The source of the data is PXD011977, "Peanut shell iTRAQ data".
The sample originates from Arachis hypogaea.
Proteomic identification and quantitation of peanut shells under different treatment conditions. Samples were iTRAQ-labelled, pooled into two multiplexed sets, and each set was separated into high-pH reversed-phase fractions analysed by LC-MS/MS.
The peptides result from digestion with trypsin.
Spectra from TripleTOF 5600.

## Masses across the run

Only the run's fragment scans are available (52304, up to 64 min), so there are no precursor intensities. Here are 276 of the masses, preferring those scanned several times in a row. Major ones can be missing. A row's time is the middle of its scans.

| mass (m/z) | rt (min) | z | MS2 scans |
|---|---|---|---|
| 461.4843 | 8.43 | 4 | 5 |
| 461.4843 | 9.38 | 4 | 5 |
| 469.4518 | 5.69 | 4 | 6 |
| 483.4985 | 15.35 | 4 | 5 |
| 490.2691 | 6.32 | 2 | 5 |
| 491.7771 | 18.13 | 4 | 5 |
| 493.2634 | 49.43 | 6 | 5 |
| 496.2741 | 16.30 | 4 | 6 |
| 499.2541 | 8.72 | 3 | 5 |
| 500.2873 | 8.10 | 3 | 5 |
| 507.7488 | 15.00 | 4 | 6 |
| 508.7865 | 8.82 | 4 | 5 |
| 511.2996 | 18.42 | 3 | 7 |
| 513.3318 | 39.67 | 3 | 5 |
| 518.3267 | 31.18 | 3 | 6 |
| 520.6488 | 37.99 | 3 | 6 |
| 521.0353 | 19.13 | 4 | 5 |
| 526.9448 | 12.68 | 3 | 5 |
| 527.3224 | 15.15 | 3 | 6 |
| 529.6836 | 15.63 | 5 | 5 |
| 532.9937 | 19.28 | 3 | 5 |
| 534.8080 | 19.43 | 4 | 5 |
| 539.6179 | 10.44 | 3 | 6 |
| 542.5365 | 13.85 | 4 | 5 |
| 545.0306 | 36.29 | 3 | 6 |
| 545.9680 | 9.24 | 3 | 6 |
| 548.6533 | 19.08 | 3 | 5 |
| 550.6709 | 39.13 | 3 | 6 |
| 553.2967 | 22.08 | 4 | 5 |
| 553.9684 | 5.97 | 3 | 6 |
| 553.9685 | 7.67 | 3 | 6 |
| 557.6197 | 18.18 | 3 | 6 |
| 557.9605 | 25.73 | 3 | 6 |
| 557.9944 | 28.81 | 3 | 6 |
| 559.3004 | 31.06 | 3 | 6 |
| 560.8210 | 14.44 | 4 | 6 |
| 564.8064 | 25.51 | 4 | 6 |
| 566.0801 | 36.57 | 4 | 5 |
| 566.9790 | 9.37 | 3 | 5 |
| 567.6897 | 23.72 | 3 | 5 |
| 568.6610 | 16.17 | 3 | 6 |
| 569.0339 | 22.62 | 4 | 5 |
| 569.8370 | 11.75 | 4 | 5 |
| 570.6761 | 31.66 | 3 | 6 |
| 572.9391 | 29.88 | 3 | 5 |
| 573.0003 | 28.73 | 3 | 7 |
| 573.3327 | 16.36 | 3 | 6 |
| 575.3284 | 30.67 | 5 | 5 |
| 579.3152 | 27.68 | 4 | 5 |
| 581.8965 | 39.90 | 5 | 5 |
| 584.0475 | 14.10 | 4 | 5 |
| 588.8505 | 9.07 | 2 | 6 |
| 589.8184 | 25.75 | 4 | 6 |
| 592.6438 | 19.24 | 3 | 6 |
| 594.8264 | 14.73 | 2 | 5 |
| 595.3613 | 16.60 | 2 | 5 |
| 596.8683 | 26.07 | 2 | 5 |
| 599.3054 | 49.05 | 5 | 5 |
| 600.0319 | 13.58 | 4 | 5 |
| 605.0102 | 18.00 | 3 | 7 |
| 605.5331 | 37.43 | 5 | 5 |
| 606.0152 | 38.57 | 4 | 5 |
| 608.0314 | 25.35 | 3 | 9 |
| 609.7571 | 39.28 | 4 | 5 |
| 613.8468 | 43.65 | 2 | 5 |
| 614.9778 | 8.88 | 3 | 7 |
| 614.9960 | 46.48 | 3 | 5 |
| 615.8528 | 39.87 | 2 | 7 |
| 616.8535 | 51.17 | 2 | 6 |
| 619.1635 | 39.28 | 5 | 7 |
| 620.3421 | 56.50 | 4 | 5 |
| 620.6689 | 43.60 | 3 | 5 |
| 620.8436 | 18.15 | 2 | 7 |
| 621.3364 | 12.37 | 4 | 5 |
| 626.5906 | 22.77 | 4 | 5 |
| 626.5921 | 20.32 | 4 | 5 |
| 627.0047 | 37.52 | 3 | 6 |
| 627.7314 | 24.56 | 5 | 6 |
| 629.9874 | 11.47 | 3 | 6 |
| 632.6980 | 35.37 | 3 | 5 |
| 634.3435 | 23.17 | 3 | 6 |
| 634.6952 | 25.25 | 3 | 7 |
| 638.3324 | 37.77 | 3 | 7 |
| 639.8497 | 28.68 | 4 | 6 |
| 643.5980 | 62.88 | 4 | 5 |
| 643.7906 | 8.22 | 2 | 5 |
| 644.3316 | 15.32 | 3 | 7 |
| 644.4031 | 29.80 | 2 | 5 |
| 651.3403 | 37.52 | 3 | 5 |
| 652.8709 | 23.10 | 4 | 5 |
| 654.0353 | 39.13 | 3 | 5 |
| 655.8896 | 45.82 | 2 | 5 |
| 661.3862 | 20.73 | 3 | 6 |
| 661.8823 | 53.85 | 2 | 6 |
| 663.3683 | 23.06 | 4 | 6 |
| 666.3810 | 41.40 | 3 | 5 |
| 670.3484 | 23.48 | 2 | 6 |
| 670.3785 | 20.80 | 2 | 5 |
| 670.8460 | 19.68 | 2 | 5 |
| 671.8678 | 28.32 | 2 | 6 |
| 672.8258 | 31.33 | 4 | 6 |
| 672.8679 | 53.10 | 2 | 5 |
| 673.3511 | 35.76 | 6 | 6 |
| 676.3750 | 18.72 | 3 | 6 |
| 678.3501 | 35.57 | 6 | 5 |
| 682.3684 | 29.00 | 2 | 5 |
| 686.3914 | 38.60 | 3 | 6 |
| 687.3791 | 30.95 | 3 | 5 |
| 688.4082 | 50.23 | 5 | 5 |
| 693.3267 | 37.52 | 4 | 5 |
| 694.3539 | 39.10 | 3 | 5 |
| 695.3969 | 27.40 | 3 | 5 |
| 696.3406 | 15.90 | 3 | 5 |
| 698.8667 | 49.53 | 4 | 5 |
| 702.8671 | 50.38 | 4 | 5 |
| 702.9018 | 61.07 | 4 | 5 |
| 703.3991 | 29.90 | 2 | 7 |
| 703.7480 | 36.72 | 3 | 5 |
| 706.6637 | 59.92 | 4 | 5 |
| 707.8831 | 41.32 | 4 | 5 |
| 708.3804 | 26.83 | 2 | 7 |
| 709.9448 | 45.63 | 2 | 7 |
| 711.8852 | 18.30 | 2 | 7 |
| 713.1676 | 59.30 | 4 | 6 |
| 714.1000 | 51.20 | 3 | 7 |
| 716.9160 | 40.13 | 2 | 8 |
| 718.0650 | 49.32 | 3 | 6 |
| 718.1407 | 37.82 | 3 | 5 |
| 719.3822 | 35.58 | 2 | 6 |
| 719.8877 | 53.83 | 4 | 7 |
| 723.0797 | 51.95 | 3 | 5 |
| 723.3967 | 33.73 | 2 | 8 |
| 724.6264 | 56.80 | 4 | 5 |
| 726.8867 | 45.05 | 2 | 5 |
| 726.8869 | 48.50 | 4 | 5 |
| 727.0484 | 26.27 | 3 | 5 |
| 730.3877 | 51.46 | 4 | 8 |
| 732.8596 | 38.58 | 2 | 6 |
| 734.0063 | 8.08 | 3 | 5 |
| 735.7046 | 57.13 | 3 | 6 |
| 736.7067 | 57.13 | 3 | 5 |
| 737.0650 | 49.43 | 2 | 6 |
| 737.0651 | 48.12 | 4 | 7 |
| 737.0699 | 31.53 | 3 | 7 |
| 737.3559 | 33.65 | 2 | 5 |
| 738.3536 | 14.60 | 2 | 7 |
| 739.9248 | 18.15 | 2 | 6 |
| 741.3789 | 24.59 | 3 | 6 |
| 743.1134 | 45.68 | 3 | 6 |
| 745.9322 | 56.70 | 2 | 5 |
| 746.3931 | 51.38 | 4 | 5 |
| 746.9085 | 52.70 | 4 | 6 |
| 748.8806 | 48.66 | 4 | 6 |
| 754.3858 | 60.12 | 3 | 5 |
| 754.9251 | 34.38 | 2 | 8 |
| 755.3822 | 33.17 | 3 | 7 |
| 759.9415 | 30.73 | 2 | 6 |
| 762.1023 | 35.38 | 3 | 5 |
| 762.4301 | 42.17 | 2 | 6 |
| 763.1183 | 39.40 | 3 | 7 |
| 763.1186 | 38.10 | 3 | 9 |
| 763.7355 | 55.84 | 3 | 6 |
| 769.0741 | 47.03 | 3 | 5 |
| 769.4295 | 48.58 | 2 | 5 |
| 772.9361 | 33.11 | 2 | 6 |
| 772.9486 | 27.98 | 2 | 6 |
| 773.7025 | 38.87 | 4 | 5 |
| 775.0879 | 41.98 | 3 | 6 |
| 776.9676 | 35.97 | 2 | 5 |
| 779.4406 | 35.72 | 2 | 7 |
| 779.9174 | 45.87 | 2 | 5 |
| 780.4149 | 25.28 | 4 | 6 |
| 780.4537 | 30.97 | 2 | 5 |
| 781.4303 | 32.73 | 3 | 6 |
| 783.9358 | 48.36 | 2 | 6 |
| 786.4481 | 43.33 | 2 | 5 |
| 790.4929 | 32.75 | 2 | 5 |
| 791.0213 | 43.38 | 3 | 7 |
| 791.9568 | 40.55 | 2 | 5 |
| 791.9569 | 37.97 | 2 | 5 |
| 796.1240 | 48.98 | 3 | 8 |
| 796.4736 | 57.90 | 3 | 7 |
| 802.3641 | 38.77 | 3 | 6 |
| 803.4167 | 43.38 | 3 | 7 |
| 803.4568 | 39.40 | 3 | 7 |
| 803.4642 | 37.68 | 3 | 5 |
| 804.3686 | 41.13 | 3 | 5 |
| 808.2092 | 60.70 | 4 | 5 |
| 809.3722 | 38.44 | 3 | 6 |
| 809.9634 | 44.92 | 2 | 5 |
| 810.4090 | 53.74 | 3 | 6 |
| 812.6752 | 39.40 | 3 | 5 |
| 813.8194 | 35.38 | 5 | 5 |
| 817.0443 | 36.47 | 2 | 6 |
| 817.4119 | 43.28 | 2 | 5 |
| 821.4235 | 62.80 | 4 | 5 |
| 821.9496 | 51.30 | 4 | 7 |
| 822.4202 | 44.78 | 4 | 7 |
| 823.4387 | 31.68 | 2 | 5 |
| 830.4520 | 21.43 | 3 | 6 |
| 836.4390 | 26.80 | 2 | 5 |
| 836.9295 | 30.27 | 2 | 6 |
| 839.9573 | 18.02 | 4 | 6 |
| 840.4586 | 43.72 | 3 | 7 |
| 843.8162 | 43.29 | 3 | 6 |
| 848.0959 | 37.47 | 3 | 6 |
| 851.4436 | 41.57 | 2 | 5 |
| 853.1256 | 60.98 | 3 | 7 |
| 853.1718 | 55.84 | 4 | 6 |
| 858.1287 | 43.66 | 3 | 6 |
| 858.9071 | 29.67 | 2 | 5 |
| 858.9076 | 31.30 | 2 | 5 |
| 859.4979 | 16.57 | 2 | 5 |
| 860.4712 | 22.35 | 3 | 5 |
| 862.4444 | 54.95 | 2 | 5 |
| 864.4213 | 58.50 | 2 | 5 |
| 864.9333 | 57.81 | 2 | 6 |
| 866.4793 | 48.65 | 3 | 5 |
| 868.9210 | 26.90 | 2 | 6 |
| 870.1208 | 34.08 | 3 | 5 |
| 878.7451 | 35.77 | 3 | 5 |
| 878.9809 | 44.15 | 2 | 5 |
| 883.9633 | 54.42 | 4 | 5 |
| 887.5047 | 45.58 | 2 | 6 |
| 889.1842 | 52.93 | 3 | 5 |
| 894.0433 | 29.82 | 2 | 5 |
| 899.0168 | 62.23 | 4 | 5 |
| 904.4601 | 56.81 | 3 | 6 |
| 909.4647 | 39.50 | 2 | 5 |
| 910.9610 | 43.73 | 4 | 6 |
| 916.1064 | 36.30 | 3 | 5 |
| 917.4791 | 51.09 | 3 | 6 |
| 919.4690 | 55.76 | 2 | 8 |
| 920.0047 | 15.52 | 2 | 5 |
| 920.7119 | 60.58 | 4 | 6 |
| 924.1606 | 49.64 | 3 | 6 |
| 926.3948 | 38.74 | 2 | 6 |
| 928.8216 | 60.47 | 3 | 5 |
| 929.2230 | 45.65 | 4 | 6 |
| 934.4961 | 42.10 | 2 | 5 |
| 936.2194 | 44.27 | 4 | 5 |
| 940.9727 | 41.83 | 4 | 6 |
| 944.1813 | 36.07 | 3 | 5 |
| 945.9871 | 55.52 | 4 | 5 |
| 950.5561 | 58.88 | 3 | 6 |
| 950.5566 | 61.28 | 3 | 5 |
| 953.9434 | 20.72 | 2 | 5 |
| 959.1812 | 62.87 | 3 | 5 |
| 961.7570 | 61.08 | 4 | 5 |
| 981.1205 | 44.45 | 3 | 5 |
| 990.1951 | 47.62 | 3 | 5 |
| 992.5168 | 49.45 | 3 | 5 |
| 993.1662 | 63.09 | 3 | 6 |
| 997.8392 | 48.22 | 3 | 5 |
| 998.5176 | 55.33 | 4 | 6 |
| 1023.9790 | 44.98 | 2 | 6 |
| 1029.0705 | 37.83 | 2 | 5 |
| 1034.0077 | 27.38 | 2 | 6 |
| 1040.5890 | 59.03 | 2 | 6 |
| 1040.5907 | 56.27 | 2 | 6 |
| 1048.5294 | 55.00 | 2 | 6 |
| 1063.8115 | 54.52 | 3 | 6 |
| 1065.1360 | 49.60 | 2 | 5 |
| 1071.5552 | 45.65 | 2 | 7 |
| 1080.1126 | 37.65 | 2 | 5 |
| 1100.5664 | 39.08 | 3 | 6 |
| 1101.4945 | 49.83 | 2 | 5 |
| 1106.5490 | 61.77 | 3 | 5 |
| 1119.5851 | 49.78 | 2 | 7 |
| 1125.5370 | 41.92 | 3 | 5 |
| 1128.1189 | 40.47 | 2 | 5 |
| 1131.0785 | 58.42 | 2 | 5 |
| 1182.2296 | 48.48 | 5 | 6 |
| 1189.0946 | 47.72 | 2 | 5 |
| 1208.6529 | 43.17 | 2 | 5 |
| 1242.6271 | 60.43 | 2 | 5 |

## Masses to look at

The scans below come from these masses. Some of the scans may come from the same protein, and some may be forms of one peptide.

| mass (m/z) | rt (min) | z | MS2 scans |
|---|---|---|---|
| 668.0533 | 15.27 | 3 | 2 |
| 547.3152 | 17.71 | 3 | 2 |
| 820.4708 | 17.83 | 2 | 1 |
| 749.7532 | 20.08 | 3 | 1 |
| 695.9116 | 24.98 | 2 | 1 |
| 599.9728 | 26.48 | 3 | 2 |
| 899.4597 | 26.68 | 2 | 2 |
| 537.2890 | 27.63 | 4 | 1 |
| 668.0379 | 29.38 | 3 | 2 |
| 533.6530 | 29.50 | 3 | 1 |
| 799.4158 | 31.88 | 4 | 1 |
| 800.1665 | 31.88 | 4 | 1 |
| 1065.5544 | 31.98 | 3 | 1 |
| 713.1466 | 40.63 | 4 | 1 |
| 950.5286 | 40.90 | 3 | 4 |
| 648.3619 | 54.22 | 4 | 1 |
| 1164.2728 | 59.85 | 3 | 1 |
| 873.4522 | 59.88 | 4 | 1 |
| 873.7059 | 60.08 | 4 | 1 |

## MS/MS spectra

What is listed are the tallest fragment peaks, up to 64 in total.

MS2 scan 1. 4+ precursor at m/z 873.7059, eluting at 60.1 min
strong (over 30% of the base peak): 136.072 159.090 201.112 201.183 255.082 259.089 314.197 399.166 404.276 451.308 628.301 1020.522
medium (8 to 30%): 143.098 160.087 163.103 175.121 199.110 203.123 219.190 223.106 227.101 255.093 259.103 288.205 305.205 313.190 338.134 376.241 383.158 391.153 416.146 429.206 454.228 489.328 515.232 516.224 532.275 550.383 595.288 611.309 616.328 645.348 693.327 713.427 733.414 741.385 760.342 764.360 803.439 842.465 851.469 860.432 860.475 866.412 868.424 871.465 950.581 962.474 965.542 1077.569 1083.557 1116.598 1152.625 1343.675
Fragment assignments:
m/z 175.121: y1 +R
m/z 803.439: y8
m/z 860.475: y9 +G
m/z 489.328: b2 +[iTRAQ8plex]-AL
m/z 159.090: immonium W
Sequence: [iTRAQ8plex]-ALFTGGVVSSSYAEEVLWETVTGASGSVVQR isolated at M+1 (35%)
Source protein: DUF7963 domain-containing protein (Ahy_B05g074165, A0A444YY68), if the peptide is right

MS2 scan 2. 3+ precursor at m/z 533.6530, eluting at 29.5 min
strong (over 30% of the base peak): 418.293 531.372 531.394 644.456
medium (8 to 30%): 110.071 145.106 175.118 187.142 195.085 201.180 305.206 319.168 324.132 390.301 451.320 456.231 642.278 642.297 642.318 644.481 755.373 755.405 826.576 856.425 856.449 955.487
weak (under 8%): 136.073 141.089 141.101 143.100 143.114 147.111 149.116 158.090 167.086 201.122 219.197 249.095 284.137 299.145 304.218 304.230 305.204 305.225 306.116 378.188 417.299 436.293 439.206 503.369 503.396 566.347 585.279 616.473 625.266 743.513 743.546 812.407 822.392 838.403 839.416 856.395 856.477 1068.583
Fragment assignments:
m/z 175.118: y1 +R
m/z 319.168: y3 +GS
m/z 456.231: y4 +H
m/z 585.279: y5 +E
m/z 642.297: y6 +G
m/z 755.373: y7 +L
m/z 378.188: y7++
m/z 856.425: y8 +T
m/z 955.487: y9 +V
m/z 1068.583: y10 +L
m/z 418.293: b1 +[iTRAQ8plex]-L
m/z 531.372: b2 +L
m/z 644.456: b3 +L
m/z 743.546: b4 +V
m/z 158.090: y1-NH3
m/z 439.206: y4-NH3
m/z 284.137: y5-H2O++
m/z 625.266: y6-NH3
m/z 838.403: y8-H2O
m/z 839.416: y8-NH3
m/z 826.576: b5-H2O
m/z 390.301: a1
m/z 616.473: a3
m/z 195.085: internal HG
m/z 201.122: internal VT
m/z 110.071: immonium H
Sequence: [iTRAQ8plex]-LLLVTLGEHGSR (99%)
Source protein: fructokinase (Ahy_B08g094306, A0A444Y8R8)

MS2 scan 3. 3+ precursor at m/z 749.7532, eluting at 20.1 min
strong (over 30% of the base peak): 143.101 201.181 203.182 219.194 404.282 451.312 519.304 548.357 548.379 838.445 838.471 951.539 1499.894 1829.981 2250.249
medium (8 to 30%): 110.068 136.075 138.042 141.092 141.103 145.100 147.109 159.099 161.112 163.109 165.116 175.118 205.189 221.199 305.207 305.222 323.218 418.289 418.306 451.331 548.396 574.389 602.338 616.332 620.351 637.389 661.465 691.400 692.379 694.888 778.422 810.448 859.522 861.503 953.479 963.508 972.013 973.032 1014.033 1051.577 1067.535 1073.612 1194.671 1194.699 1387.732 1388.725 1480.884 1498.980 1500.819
Fragment assignments: -
Sequence: no peptide assigned

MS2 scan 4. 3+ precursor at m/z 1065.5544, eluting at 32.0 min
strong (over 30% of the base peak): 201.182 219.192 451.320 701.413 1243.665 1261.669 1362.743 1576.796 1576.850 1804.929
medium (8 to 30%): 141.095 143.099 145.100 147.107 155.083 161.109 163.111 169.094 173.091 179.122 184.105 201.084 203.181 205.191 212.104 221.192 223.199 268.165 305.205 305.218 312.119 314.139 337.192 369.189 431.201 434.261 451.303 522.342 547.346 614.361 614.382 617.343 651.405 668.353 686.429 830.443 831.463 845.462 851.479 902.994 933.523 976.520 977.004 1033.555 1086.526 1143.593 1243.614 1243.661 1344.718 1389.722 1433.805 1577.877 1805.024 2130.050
Fragment assignments:
m/z 451.320: y1 +K[iTRAQ8plex]
m/z 614.382: y2 +Y
m/z 701.413: y3 +S
m/z 830.443: y4 +E
m/z 1243.661: y8
m/z 434.261: b1 +[iTRAQ8plex]-E
m/z 547.346: b2 +I
m/z 1261.669: b8
m/z 1362.743: b9 +T
m/z 1576.850: b11 +VD
m/z 845.462: b12++ +I
m/z 1804.929: b13 +D
m/z 902.994: b13++
m/z 976.520: b14++ +F
m/z 686.429: b3-NH3
m/z 1243.665: b8-H2O
m/z 1344.718: b9-H2O
Sequence: [iTRAQ8plex]-EIRPGEFQTVDIDFPNTTESYK[iTRAQ8plex] (99%)
Source protein: Actin-related protein 4 (Ahy_B09g095325, A0A444XDK0)

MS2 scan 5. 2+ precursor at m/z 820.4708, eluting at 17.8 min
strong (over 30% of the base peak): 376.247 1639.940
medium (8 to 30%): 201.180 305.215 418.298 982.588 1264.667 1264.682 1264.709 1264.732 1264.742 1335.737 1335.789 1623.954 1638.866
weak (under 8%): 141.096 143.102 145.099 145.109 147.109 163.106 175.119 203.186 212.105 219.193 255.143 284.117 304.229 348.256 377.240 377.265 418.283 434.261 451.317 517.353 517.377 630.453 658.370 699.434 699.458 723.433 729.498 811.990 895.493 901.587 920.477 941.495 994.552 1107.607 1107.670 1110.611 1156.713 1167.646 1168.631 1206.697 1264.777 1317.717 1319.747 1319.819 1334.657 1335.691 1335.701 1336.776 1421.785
Fragment assignments:
m/z 175.119: y1 +R
m/z 699.458: y7
m/z 1110.611: y12
m/z 1167.646: y13 +G
m/z 1264.709: y14 +P
m/z 376.247: b1 +[iTRAQ8plex]-A
m/z 658.370: b5
m/z 941.495: b8 +PAN[Deamidated]
m/z 1206.697: b11-H2O
m/z 348.256: a1
m/z 1639.940: precursor
Sequence: [iTRAQ8plex]-APGGAPAN[Deamidated]VAIAVAR (60%)
Source protein: fructokinase (Ahy_B08g094306, A0A444Y8R8), if the peptide is right

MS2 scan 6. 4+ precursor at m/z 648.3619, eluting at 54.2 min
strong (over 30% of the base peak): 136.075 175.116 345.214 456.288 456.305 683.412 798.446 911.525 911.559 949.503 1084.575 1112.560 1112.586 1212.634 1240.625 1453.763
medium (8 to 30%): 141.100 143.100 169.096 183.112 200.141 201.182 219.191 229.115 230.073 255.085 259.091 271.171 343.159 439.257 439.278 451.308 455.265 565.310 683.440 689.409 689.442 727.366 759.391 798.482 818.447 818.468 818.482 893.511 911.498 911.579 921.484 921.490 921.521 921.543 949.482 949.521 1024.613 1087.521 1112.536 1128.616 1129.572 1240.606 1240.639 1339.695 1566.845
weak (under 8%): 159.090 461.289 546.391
Fragment assignments:
m/z 175.116: y1 +R
m/z 456.288: y4 +PAI
m/z 683.412: y6 +NL
m/z 798.446: y7 +D
m/z 911.525: y8 +L
m/z 1024.613: y9 +I
m/z 689.409: b3 +[iTRAQ8plex]-RID
m/z 345.214: b3++
m/z 818.468: b4 +E
m/z 949.503: b5 +M
m/z 1112.560: b6 +Y
m/z 1240.625: b7 +Q
m/z 1339.695: b8 +V
m/z 1453.763: b9 +N
m/z 727.366: b9++
m/z 1566.845: b10 +L
m/z 271.171: y2-NH3
m/z 439.257: y4-NH3
m/z 893.511: y8-H2O
m/z 546.391: a2
m/z 1084.575: a6
m/z 1212.634: a7
m/z 141.100: internal PA-CO
m/z 169.096: internal PA
m/z 229.115: internal ID
m/z 343.159: internal LDN
m/z 136.075: immonium Y
Sequence: [iTRAQ8plex]-RIDEMYQVNLILDNLPAIR (99%)
Source protein: Major facilitator superfamily (MFS) profile domain-containing protein (Ahy_B01g055239, A0A445AVP1)

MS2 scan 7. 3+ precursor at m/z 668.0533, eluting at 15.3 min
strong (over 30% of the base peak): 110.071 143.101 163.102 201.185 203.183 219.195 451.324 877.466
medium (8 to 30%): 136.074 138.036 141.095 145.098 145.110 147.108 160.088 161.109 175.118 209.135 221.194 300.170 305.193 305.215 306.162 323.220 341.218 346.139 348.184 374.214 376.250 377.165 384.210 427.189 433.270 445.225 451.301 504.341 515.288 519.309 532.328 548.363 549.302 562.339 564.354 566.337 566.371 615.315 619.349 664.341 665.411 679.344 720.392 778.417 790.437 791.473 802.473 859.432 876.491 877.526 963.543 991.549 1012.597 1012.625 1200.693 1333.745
Fragment assignments:
m/z 451.324: y1 +K[iTRAQ8plex]
m/z 566.337: y2 +D
m/z 665.411: y3 +V
m/z 802.473: y4 +H
m/z 1012.597: y6 +PI
m/z 376.250: b1 +[iTRAQ8plex]-A
m/z 433.270: b2 +G
m/z 790.437: b7
m/z 877.466: b8 +S
m/z 1200.693: b11 +LPI
m/z 504.341: a3
m/z 110.071: immonium H
m/z 305.215: tag ion
Sequence: [iTRAQ8plex]-AGVSGGGSLPIHVDK[iTRAQ8plex] (99%)
Source protein: AMP-dependent synthetase/ligase domain-containing protein (Ahy_A04g021492, A0A445DKH9)

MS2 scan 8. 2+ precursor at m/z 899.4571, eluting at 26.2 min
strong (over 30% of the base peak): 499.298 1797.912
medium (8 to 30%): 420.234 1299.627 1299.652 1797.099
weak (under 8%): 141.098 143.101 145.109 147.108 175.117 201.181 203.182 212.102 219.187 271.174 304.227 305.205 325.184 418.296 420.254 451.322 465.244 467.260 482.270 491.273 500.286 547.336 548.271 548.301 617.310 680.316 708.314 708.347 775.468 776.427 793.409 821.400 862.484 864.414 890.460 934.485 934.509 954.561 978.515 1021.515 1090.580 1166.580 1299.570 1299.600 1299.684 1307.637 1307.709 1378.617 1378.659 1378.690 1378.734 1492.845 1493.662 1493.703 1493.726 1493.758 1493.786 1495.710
Fragment assignments:
m/z 175.117: y1 +R
m/z 499.298: y4 +PNL
m/z 864.414: y7 +SYD
m/z 1090.580: y9 +LL
m/z 1307.637: y11 +GC[Carbamidomethyl]
m/z 1378.690: y12 +A
m/z 420.234: b1 +[iTRAQ8plex]-D
m/z 491.273: b2 +A
m/z 548.301: b3 +G
m/z 708.314: b4 +C[Carbamidomethyl]
m/z 821.400: b5 +L
m/z 934.509: b6 +L
m/z 1021.515: b7 +S
m/z 1299.627: b9 +YD
m/z 271.174: y2-NH3
m/z 482.270: y4-NH3
m/z 617.310: y10-NH3++
m/z 1166.580: b8-H2O
m/z 1378.659: b10-H2O
m/z 1493.703: b11-NH3
m/z 793.409: a5
m/z 890.460: precursor-H2O++
m/z 325.184: internal PNL
Sequence: [iTRAQ8plex]-DAGC[Carbamidomethyl]LLSYDPNLR (99%)
Source protein: fructokinase (Ahy_B08g094306, A0A444Y8R8)

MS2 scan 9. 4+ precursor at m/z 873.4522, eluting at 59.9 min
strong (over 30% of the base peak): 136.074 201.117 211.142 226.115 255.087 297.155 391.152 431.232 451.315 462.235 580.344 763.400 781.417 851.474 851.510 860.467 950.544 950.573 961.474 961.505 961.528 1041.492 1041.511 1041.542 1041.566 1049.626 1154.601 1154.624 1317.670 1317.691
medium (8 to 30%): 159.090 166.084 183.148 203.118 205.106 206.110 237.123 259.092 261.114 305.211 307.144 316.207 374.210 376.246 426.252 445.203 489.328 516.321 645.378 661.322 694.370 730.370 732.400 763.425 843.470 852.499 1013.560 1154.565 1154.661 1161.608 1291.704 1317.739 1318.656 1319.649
Fragment assignments:
m/z 645.378: y6
m/z 732.400: y7 +S
m/z 860.467: y9 +GA
m/z 961.505: y10 +T
m/z 1161.608: y12 +TV
m/z 376.246: b1 +[iTRAQ8plex]-A
m/z 489.328: b2 +L
m/z 851.510: b6
m/z 950.573: b7 +V
m/z 1049.626: b8 +V
m/z 730.370: y14-NH3++
m/z 136.074: immonium Y
m/z 159.090: immonium W
m/z 305.211: tag ion
Sequence: [iTRAQ8plex]-ALFTGGVVSSSYAEEVLWETVTGASGSVVQR (90%)
Source protein: DUF7963 domain-containing protein (Ahy_B05g074165, A0A444YY68)

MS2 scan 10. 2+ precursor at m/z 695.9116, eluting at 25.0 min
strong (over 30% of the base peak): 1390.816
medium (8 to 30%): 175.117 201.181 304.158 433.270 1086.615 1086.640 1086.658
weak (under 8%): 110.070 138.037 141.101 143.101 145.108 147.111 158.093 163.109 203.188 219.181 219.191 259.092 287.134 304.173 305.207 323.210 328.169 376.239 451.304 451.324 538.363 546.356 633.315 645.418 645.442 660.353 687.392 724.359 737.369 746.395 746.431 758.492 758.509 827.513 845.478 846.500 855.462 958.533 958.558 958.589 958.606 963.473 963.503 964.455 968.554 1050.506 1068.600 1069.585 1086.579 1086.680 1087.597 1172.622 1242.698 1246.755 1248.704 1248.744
Fragment assignments:
m/z 175.117: y1 +R
m/z 304.158: y2 +E
m/z 633.315: y5 +SLE
m/z 746.395: y6 +L
m/z 845.478: y7 +V
m/z 958.558: y8 +L
m/z 433.270: b1 +[iTRAQ8plex]-Q
m/z 546.356: b2 +L
m/z 645.418: b3 +V
m/z 758.509: b4 +L
m/z 958.606: b6 +SL
m/z 158.093: y1-NH3
m/z 287.134: y2-NH3
m/z 827.513: b5-H2O
m/z 687.392: precursor-NH3++
m/z 1390.816: precursor
Sequence: [iTRAQ8plex]-QLVLSLEER (99%)
Source protein: Protein transport protein sec16 (Ahy_B01g053707, A0A445ASC0)

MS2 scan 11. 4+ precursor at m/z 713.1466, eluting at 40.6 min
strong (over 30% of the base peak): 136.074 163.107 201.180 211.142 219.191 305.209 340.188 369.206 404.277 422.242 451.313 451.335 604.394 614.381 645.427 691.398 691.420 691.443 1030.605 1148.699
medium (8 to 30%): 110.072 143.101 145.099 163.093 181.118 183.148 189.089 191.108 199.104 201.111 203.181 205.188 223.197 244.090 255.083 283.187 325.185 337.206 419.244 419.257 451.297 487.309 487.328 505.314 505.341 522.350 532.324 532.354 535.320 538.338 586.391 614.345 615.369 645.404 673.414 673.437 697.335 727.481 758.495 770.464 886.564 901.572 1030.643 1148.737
Fragment assignments:
m/z 451.313: y1 +K[iTRAQ8plex]
m/z 614.381: y2 +Y
m/z 1148.699: y7
m/z 404.277: b1 +[iTRAQ8plex]-V
m/z 604.394: b3 +TV
m/z 691.420: b4 +S
m/z 901.572: b6 +PL
m/z 1030.605: b7 +E
m/z 487.309: b2-H2O
m/z 586.391: b3-H2O
m/z 673.414: b4-H2O
m/z 770.464: b5-H2O
m/z 325.185: internal PLN
m/z 535.320: internal PPLNI
m/z 697.335: internal PLELED
m/z 136.074: immonium Y
m/z 305.209: tag ion
Sequence: [iTRAQ8plex]-VTVSPLELEDANEPPLNIYK[iTRAQ8plex] (90%)
Source protein: Ferredoxin--NADP reductase, chloroplastic (Ahy_B04g069861, A0A444ZDS3)

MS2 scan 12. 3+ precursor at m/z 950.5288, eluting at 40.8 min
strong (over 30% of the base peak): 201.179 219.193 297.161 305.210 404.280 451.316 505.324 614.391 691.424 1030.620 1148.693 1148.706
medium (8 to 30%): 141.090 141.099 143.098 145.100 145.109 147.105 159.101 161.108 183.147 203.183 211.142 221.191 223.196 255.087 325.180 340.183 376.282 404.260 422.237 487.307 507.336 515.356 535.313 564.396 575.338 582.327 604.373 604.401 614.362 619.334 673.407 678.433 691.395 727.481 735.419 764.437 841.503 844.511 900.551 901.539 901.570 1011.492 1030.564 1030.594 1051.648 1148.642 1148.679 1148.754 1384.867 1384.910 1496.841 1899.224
The same neutral mass as scan 11, at another charge and at about the same time. Shared peaks include that scan's b1, b3, b4, b6, b7, y1, y2 and y7.
Fragment assignments:
m/z 451.316: y1 +K[iTRAQ8plex]
m/z 614.391: y2 +Y
m/z 841.503: y4 +NI
m/z 1051.648: y6 +PL
m/z 1148.693: y7 +P
m/z 404.280: b1 +[iTRAQ8plex]-V
m/z 505.324: b2 +T
m/z 604.401: b3 +V
m/z 691.424: b4 +S
m/z 901.570: b6 +PL
m/z 1030.620: b7 +E
m/z 673.407: b4-H2O
m/z 376.282: a1
m/z 340.183: internal PLE
m/z 422.237: internal PPLN
m/z 305.210: tag ion
Sequence: [iTRAQ8plex]-VTVSPLELEDANEPPLNIYK[iTRAQ8plex] (99%)
Source protein: Ferredoxin--NADP reductase, chloroplastic (Ahy_B04g069861, A0A444ZDS3)

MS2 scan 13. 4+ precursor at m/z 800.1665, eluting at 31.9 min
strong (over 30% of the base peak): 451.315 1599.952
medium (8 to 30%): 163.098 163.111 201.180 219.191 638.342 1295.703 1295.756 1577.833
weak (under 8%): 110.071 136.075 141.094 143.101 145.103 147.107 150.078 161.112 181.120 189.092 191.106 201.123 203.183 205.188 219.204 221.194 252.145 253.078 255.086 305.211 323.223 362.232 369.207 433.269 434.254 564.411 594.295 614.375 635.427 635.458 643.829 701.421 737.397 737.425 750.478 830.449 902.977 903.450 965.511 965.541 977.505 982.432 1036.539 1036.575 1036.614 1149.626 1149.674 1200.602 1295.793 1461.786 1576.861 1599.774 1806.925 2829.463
Fragment assignments:
m/z 451.315: y1 +K[iTRAQ8plex]
m/z 614.375: y2 +Y
m/z 701.421: y3 +S
m/z 830.449: y4 +E
m/z 434.254: b1 +[iTRAQ8plex]-E
m/z 1461.786: b10
m/z 902.977: b13++ +DID
m/z 136.075: immonium Y
m/z 305.211: tag ion
Sequence: [iTRAQ8plex]-EIRPGEFQTVDIDFPNTTESYK[iTRAQ8plex] isolated at M+3 (80%); [iTRAQ8plex]-EIRPGEFQTVDIDFPN[Deamidated]TTESYK[iTRAQ8plex] isolated at M+2 (10%)
Deamidation and a 13C precursor both add about 1 Da.
Source protein: Actin-related protein 4 (Ahy_B09g095325, A0A444XDK0)

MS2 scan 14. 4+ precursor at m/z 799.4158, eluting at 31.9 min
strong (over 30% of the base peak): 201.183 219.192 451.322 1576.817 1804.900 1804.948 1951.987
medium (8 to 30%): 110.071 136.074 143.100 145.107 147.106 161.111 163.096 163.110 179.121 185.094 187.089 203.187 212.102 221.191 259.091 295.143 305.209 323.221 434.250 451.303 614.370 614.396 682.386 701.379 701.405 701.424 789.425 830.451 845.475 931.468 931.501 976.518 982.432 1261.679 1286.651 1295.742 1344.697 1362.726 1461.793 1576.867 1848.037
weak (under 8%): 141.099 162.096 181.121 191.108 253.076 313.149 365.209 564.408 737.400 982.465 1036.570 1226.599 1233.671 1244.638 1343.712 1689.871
Same neutral mass as scan 4, in a different charge state and at about the same time. Shared peaks include that scan's b11, b12++, b13, b14++, y1, y2, y3 and y4.
Fragment assignments:
m/z 451.322: y1 +K[iTRAQ8plex]
m/z 614.370: y2 +Y
m/z 701.405: y3 +S
m/z 830.451: y4 +E
m/z 931.501: y5 +T
m/z 434.250: b1 +[iTRAQ8plex]-E
m/z 1261.679: b8
m/z 1362.726: b9 +T
m/z 1461.793: b10 +V
m/z 1576.817: b11 +D
m/z 845.475: b12++ +I
m/z 1804.948: b13 +D
m/z 1951.987: b14 +F
m/z 976.518: b14++
m/z 1226.599: y8-NH3
m/z 1244.638: b8-NH3
m/z 1344.697: b9-H2O
m/z 212.102: internal PN
m/z 313.149: internal PNT
m/z 136.074: immonium Y
m/z 305.209: tag ion
Sequence: [iTRAQ8plex]-EIRPGEFQTVDIDFPNTTESYK[iTRAQ8plex] (99%)
Source protein: Actin-related protein 4 (Ahy_B09g095325, A0A444XDK0)

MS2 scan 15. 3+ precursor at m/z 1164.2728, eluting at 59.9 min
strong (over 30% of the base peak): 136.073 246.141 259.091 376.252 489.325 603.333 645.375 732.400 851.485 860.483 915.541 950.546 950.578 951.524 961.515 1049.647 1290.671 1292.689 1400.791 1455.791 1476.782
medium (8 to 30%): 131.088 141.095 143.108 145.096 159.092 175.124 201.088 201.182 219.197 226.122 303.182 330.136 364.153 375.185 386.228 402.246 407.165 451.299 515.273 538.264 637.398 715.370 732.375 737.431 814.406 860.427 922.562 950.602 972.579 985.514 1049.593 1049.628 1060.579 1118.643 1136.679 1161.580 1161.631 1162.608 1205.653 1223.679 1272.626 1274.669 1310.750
Same neutral mass as scan 9, at another charge and at about the same time. Shared peaks include scan 9's b1, b2, b8, y6, y7, y10 and y12.
Fragment assignments:
m/z 303.182: y2 +QR
m/z 402.246: y3 +V
m/z 645.375: y6 +GSV
m/z 732.400: y7 +S
m/z 961.515: y10 +TGA
m/z 1060.579: y11 +V
m/z 1161.631: y12 +T
m/z 1290.671: y13 +E
m/z 376.252: b1 +[iTRAQ8plex]-A
m/z 489.325: b2 +L
m/z 851.485: b6
m/z 950.546: b7 +V
m/z 1049.628: b8 +V
m/z 1136.679: b9 +S
m/z 1223.679: b10 +S
m/z 1310.750: b11 +S
m/z 715.370: y7-NH3
m/z 1118.643: b9-H2O
m/z 1292.689: b11-H2O
m/z 1455.791: b12-H2O
m/z 201.088: internal AE
m/z 364.153: internal YAE
m/z 136.073: immonium Y
m/z 159.092: immonium W
Sequence: [iTRAQ8plex]-ALFTGGVVSSSYAEEVLWETVTGASGSVVQR (99%)
Source protein: DUF7963 domain-containing protein (Ahy_B05g074165, A0A444YY68)

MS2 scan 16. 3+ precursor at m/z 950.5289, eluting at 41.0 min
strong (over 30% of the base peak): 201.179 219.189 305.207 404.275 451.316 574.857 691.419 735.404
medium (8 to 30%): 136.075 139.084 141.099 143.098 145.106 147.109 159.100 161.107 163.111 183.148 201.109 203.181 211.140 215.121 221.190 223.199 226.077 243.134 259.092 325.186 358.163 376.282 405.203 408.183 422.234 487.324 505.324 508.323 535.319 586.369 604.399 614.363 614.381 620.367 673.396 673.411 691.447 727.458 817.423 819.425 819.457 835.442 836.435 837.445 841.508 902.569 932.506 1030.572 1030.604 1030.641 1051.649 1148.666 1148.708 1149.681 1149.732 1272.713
The same precursor as scan 12 and at about the same time. Shared peaks include that scan's b3, b4, b7, y1, y2, y4, y6 and y7.
Fragment assignments:
m/z 451.316: y1 +K[iTRAQ8plex]
m/z 614.381: y2 +Y
m/z 727.458: y3 +I
m/z 841.508: y4 +N
m/z 1051.649: y6 +PL
m/z 1148.708: y7 +P
m/z 574.857: y7++
m/z 404.275: b1 +[iTRAQ8plex]-V
m/z 505.324: b2 +T
m/z 604.399: b3 +V
m/z 691.419: b4 +S
m/z 1030.604: b7 +PLE
m/z 1272.713: b9 +LE
m/z 487.324: b2-H2O
m/z 673.411: b4-H2O
m/z 376.282: a1
m/z 325.186: internal PLN
m/z 535.319: internal PPLNI
m/z 136.075: immonium Y
Sequence: [iTRAQ8plex]-VTVSPLELEDANEPPLNIYK[iTRAQ8plex] (99%)
Source protein: Ferredoxin--NADP reductase, chloroplastic (Ahy_B04g069861, A0A444ZDS3)

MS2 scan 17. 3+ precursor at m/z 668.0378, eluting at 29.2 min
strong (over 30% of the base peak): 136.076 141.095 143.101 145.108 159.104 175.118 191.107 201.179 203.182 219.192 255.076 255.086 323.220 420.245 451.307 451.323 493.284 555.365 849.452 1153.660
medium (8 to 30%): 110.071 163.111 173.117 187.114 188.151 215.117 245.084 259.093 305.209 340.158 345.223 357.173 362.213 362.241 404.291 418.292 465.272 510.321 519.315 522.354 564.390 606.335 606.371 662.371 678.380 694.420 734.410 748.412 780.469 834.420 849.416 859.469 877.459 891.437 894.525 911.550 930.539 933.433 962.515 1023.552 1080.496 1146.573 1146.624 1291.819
Fragment assignments:
m/z 175.118: y1 +R
m/z 345.223: y3 +IG
m/z 173.117: y3++
m/z 555.365: y5 +PL
m/z 911.550: y8 +AER
m/z 1153.660: y10 +IE
m/z 362.241: b1 +[iTRAQ8plex]-G
m/z 493.284: b2 +M
m/z 606.371: b3 +I
m/z 734.410: b4 +Q
m/z 849.452: b5 +D
m/z 962.515: b6 +I
m/z 215.117: y2-NH3
m/z 894.525: y8-NH3
m/z 1023.552: y9-NH3
m/z 465.272: a2
m/z 662.371: precursor-NH3+++
Sequence: [iTRAQ8plex]-GMIQDIEAERPLIGR (99%)
Source protein: DUF7963 domain-containing protein (Ahy_B05g074165, A0A444YY68)

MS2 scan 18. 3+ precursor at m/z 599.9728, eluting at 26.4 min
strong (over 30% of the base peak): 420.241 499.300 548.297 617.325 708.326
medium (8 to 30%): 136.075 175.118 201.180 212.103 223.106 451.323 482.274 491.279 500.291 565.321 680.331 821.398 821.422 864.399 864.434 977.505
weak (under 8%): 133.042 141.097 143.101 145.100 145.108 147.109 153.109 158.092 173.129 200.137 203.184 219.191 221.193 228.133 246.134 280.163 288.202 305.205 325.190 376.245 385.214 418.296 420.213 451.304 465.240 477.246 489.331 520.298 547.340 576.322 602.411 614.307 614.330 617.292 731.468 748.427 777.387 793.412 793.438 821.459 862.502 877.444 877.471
Same neutral mass as scan 8, at another charge and at about the same time. The peaks in common include that scan's b1, b2, b3, b4, y1 and y4.
Fragment assignments:
m/z 175.118: y1 +R
m/z 288.202: y2 +L
m/z 499.300: y4 +PN
m/z 614.330: y5 +D
m/z 777.387: y6 +Y
m/z 864.434: y7 +S
m/z 977.505: y8 +L
m/z 420.241: b1 +[iTRAQ8plex]-D
m/z 491.279: b2 +A
m/z 548.297: b3 +G
m/z 708.326: b4 +C[Carbamidomethyl]
m/z 821.422: b5 +L
m/z 158.092: y1-NH3
m/z 385.214: y3-NH3
m/z 482.274: y4-NH3
m/z 617.292: y10-NH3++
m/z 520.298: a3
m/z 680.331: a4
m/z 212.103: internal PN
m/z 228.133: internal NL
m/z 325.190: internal PNL
m/z 133.042: immonium C(cam)
m/z 136.075: immonium Y
Sequence: [iTRAQ8plex]-DAGC[Carbamidomethyl]LLSYDPNLR (99%)
Source protein: fructokinase (Ahy_B08g094306, A0A444Y8R8)

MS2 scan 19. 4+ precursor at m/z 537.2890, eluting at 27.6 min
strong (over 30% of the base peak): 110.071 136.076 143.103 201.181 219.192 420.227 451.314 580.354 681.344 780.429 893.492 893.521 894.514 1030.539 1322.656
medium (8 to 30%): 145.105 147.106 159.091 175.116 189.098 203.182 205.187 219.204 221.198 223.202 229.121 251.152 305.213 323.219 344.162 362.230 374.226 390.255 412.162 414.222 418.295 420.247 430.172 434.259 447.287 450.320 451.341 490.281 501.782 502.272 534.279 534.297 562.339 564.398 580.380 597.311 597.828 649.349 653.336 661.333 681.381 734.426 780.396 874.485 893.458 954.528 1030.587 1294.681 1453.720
Fragment assignments:
m/z 451.314: y1 +K[iTRAQ8plex]
m/z 580.354: y2 +E
m/z 534.279: b2 +[iTRAQ8plex]-DN
m/z 681.344: b3 +F
m/z 893.492: b5 +VL
m/z 597.311: b7++ +HY
m/z 1322.656: b8 +E
m/z 562.339: y2-H2O
m/z 110.071: immonium H
m/z 136.076: immonium Y
m/z 305.213: tag ion
Sequence: [iTRAQ8plex]-DNFVLHYEMLEK[iTRAQ8plex] (99%)
Source protein: NOT2/NOT3/NOT5 C-terminal domain-containing protein (Ahy_A03g016805, A0A445E4I5)

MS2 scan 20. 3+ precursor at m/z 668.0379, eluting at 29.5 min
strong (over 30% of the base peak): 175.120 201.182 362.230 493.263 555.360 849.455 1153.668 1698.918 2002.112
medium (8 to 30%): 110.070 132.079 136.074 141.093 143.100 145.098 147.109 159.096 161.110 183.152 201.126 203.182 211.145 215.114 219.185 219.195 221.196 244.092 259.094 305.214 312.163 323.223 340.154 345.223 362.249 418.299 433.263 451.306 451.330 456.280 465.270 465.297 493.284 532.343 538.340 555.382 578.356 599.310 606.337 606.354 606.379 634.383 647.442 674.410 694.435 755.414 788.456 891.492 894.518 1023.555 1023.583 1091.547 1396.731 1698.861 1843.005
Same precursor as scan 17 and at about the same time. Shared peaks include that scan's b2, b5, y1, y3, y5 and y10.
Fragment assignments:
m/z 175.120: y1 +R
m/z 345.223: y3 +IG
m/z 555.360: y5 +PL
m/z 456.280: y8++ +AER
m/z 1153.668: y10 +IE
m/z 1396.731: y12 +QD
m/z 755.414: y13++ +I
m/z 362.230: b1 +[iTRAQ8plex]-G
m/z 493.284: b2 +M
m/z 606.354: b3 +I
m/z 849.455: b5 +QD
m/z 215.114: y2-NH3
m/z 538.340: y5-NH3
m/z 694.435: y6-NH3
m/z 894.518: y8-NH3
m/z 1023.555: y9-NH3
m/z 578.356: a3
m/z 2002.112: precursor
m/z 305.214: tag ion
Sequence: [iTRAQ8plex]-GMIQDIEAERPLIGR (99%)
Source protein: DUF7963 domain-containing protein (Ahy_B05g074165, A0A444YY68)

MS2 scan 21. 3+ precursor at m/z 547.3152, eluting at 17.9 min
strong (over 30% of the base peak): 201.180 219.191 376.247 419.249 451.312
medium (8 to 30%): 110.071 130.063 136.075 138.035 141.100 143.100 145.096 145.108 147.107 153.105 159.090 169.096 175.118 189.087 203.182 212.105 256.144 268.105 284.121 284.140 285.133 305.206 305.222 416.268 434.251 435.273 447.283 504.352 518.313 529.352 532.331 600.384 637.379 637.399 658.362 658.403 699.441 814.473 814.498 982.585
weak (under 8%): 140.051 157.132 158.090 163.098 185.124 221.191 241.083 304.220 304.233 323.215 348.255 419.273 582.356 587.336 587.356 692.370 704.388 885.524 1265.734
Fragment assignments:
m/z 175.118: y1 +R
m/z 416.268: y4 +AVA
m/z 529.352: y5 +I
m/z 600.384: y6 +A
m/z 699.441: y7 +V
m/z 814.473: y8 +N[Deamidated]
m/z 885.524: y9 +A
m/z 982.585: y10 +P
m/z 376.247: b1 +[iTRAQ8plex]-A
m/z 587.336: b4 +PGG
m/z 158.090: y1-NH3
m/z 348.255: a1
m/z 284.121: internal PAN[Deamidated]
Sequence: [iTRAQ8plex]-APGGAPAN[Deamidated]VAIAVAR (98%)
Source protein: fructokinase (Ahy_B08g094306, A0A444Y8R8)

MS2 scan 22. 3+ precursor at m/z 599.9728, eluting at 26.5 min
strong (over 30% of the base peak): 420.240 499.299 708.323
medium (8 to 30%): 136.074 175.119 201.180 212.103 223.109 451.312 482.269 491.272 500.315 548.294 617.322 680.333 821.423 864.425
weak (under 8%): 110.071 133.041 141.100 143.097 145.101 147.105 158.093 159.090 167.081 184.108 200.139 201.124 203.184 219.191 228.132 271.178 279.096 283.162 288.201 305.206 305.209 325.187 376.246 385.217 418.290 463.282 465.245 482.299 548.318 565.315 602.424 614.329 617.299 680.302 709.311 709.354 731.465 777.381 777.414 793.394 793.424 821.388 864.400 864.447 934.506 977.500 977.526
The same precursor as scan 18 and at about the same time. Shared peaks include that scan's b5, y1, y2, y4, y5, y6, y7 and y8.
Fragment assignments:
m/z 175.119: y1 +R
m/z 288.201: y2 +L
m/z 499.299: y4 +PN
m/z 614.329: y5 +D
m/z 777.381: y6 +Y
m/z 864.425: y7 +S
m/z 977.500: y8 +L
m/z 420.240: b1 +[iTRAQ8plex]-D
m/z 491.272: b2 +A
m/z 548.294: b3 +G
m/z 708.323: b4 +C[Carbamidomethyl]
m/z 821.423: b5 +L
m/z 934.506: b6 +L
m/z 158.093: y1-NH3
m/z 271.178: y2-NH3
m/z 385.217: y3-NH3
m/z 482.269: y4-NH3
m/z 617.299: y10-NH3++
m/z 463.282: a2
m/z 680.333: a4
m/z 184.108: internal PN-CO
m/z 200.139: internal NL-CO
m/z 201.124: internal LS
m/z 212.103: internal PN
m/z 228.132: internal NL
m/z 279.096: internal YD
m/z 325.187: internal PNL
m/z 136.074: immonium Y
Sequence: [iTRAQ8plex]-DAGC[Carbamidomethyl]LLSYDPNLR (99%)
Source protein: fructokinase (Ahy_B08g094306, A0A444Y8R8)

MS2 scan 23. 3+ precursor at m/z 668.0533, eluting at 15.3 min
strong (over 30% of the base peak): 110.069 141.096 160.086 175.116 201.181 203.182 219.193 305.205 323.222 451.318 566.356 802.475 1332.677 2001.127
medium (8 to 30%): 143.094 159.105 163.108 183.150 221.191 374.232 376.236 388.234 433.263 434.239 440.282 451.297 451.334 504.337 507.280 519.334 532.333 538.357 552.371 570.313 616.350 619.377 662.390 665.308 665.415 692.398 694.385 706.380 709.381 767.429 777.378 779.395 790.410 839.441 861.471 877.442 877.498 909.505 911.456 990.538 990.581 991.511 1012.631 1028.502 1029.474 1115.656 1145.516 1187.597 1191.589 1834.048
The same precursor as scan 7 and at about the same time. Recurring here: scan 7's b2, y1, y3 and y4.
Fragment assignments:
m/z 451.318: y1 +K[iTRAQ8plex]
m/z 566.356: y2 +D
m/z 665.415: y3 +V
m/z 802.475: y4 +H
m/z 692.398: y11++
m/z 433.263: b2 +[iTRAQ8plex]-AG
m/z 532.333: b3 +V
m/z 619.377: b4 +S
m/z 990.538: b9
m/z 767.429: b14-H2O++
m/z 504.337: a3
m/z 662.390: precursor-NH3+++
m/z 110.069: immonium H
Sequence: [iTRAQ8plex]-AGVSGGGSLPIHVDK[iTRAQ8plex] (99%)
Source protein: AMP-dependent synthetase/ligase domain-containing protein (Ahy_A04g021492, A0A445DKH9)

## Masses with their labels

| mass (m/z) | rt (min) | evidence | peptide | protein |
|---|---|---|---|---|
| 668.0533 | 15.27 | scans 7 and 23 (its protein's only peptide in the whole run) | [iTRAQ8plex]-AGVSGGGSLPIHVDK[iTRAQ8plex] | AMP-dependent synthetase/ligase domain-containing protein (A0A445DKH9) (rests on one peptide) |
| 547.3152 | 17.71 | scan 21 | [iTRAQ8plex]-APGGAPAN[Deamidated]VAIAVAR | fructokinase (A0A444Y8R8) |
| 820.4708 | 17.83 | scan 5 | [iTRAQ8plex]-APGGAPAN[Deamidated]VAIAVAR (uncertain) | fructokinase (A0A444Y8R8), if the peptide is right |
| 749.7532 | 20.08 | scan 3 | unknown | - |
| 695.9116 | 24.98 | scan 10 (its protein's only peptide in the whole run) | [iTRAQ8plex]-QLVLSLEER | Protein transport protein sec16 (A0A445ASC0) (rests on one peptide) |
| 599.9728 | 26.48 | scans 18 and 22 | [iTRAQ8plex]-DAGC[Carbamidomethyl]LLSYDPNLR | fructokinase (A0A444Y8R8) |
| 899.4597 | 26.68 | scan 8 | [iTRAQ8plex]-DAGC[Carbamidomethyl]LLSYDPNLR | fructokinase (A0A444Y8R8) |
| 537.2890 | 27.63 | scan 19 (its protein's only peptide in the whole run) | [iTRAQ8plex]-DNFVLHYEMLEK[iTRAQ8plex] | NOT2/NOT3/NOT5 C-terminal domain-containing protein (A0A445E4I5) (rests on one peptide) |
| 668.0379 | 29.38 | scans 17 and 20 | [iTRAQ8plex]-GMIQDIEAERPLIGR | DUF7963 domain-containing protein (A0A444YY68) |
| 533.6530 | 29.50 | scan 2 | [iTRAQ8plex]-LLLVTLGEHGSR | fructokinase (A0A444Y8R8) |
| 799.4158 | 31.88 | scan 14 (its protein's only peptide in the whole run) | [iTRAQ8plex]-EIRPGEFQTVDIDFPNTTESYK[iTRAQ8plex] | Actin-related protein 4 (A0A444XDK0) (rests on one peptide) |
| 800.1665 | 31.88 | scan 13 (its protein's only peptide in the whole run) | [iTRAQ8plex]-EIRPGEFQTVDIDFPNTTESYK[iTRAQ8plex] isolated at M+3 (uncertain) | Actin-related protein 4 (A0A444XDK0) (rests on one peptide) |
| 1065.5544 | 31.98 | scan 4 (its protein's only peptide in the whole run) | [iTRAQ8plex]-EIRPGEFQTVDIDFPNTTESYK[iTRAQ8plex] | Actin-related protein 4 (A0A444XDK0) (rests on one peptide) |
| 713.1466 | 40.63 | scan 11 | [iTRAQ8plex]-VTVSPLELEDANEPPLNIYK[iTRAQ8plex] | Ferredoxin--NADP reductase, chloroplastic (A0A444ZDS3) |
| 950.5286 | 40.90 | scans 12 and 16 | [iTRAQ8plex]-VTVSPLELEDANEPPLNIYK[iTRAQ8plex] | Ferredoxin--NADP reductase, chloroplastic (A0A444ZDS3) |
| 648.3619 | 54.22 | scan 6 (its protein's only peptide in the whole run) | [iTRAQ8plex]-RIDEMYQVNLILDNLPAIR | Major facilitator superfamily (MFS) profile domain-containing protein (A0A445AVP1) (rests on one peptide) |
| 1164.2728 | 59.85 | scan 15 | [iTRAQ8plex]-ALFTGGVVSSSYAEEVLWETVTGASGSVVQR | DUF7963 domain-containing protein (A0A444YY68) |
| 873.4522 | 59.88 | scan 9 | [iTRAQ8plex]-ALFTGGVVSSSYAEEVLWETVTGASGSVVQR | DUF7963 domain-containing protein (A0A444YY68) |
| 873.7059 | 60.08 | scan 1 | [iTRAQ8plex]-ALFTGGVVSSSYAEEVLWETVTGASGSVVQR isolated at M+1 (only a guess) | DUF7963 domain-containing protein (A0A444YY68), if the peptide is right |

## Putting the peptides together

- Scans 2, 8, 18, 21 and 22: 3 peptides of fructokinase (Ahy_B08g094306, A0A444Y8R8). These scans cover residues 43-57, 167-179 and 234-245 of its 330 residues. Scan 5 may belong here too.
- Scans 9, 15, 17 and 20: 2 peptides of DUF7963 domain-containing protein (Ahy_B05g074165, A0A444YY68). These scans cover residues 390-420 and 583-597 of its 832 residues. Scan 1 may belong here too.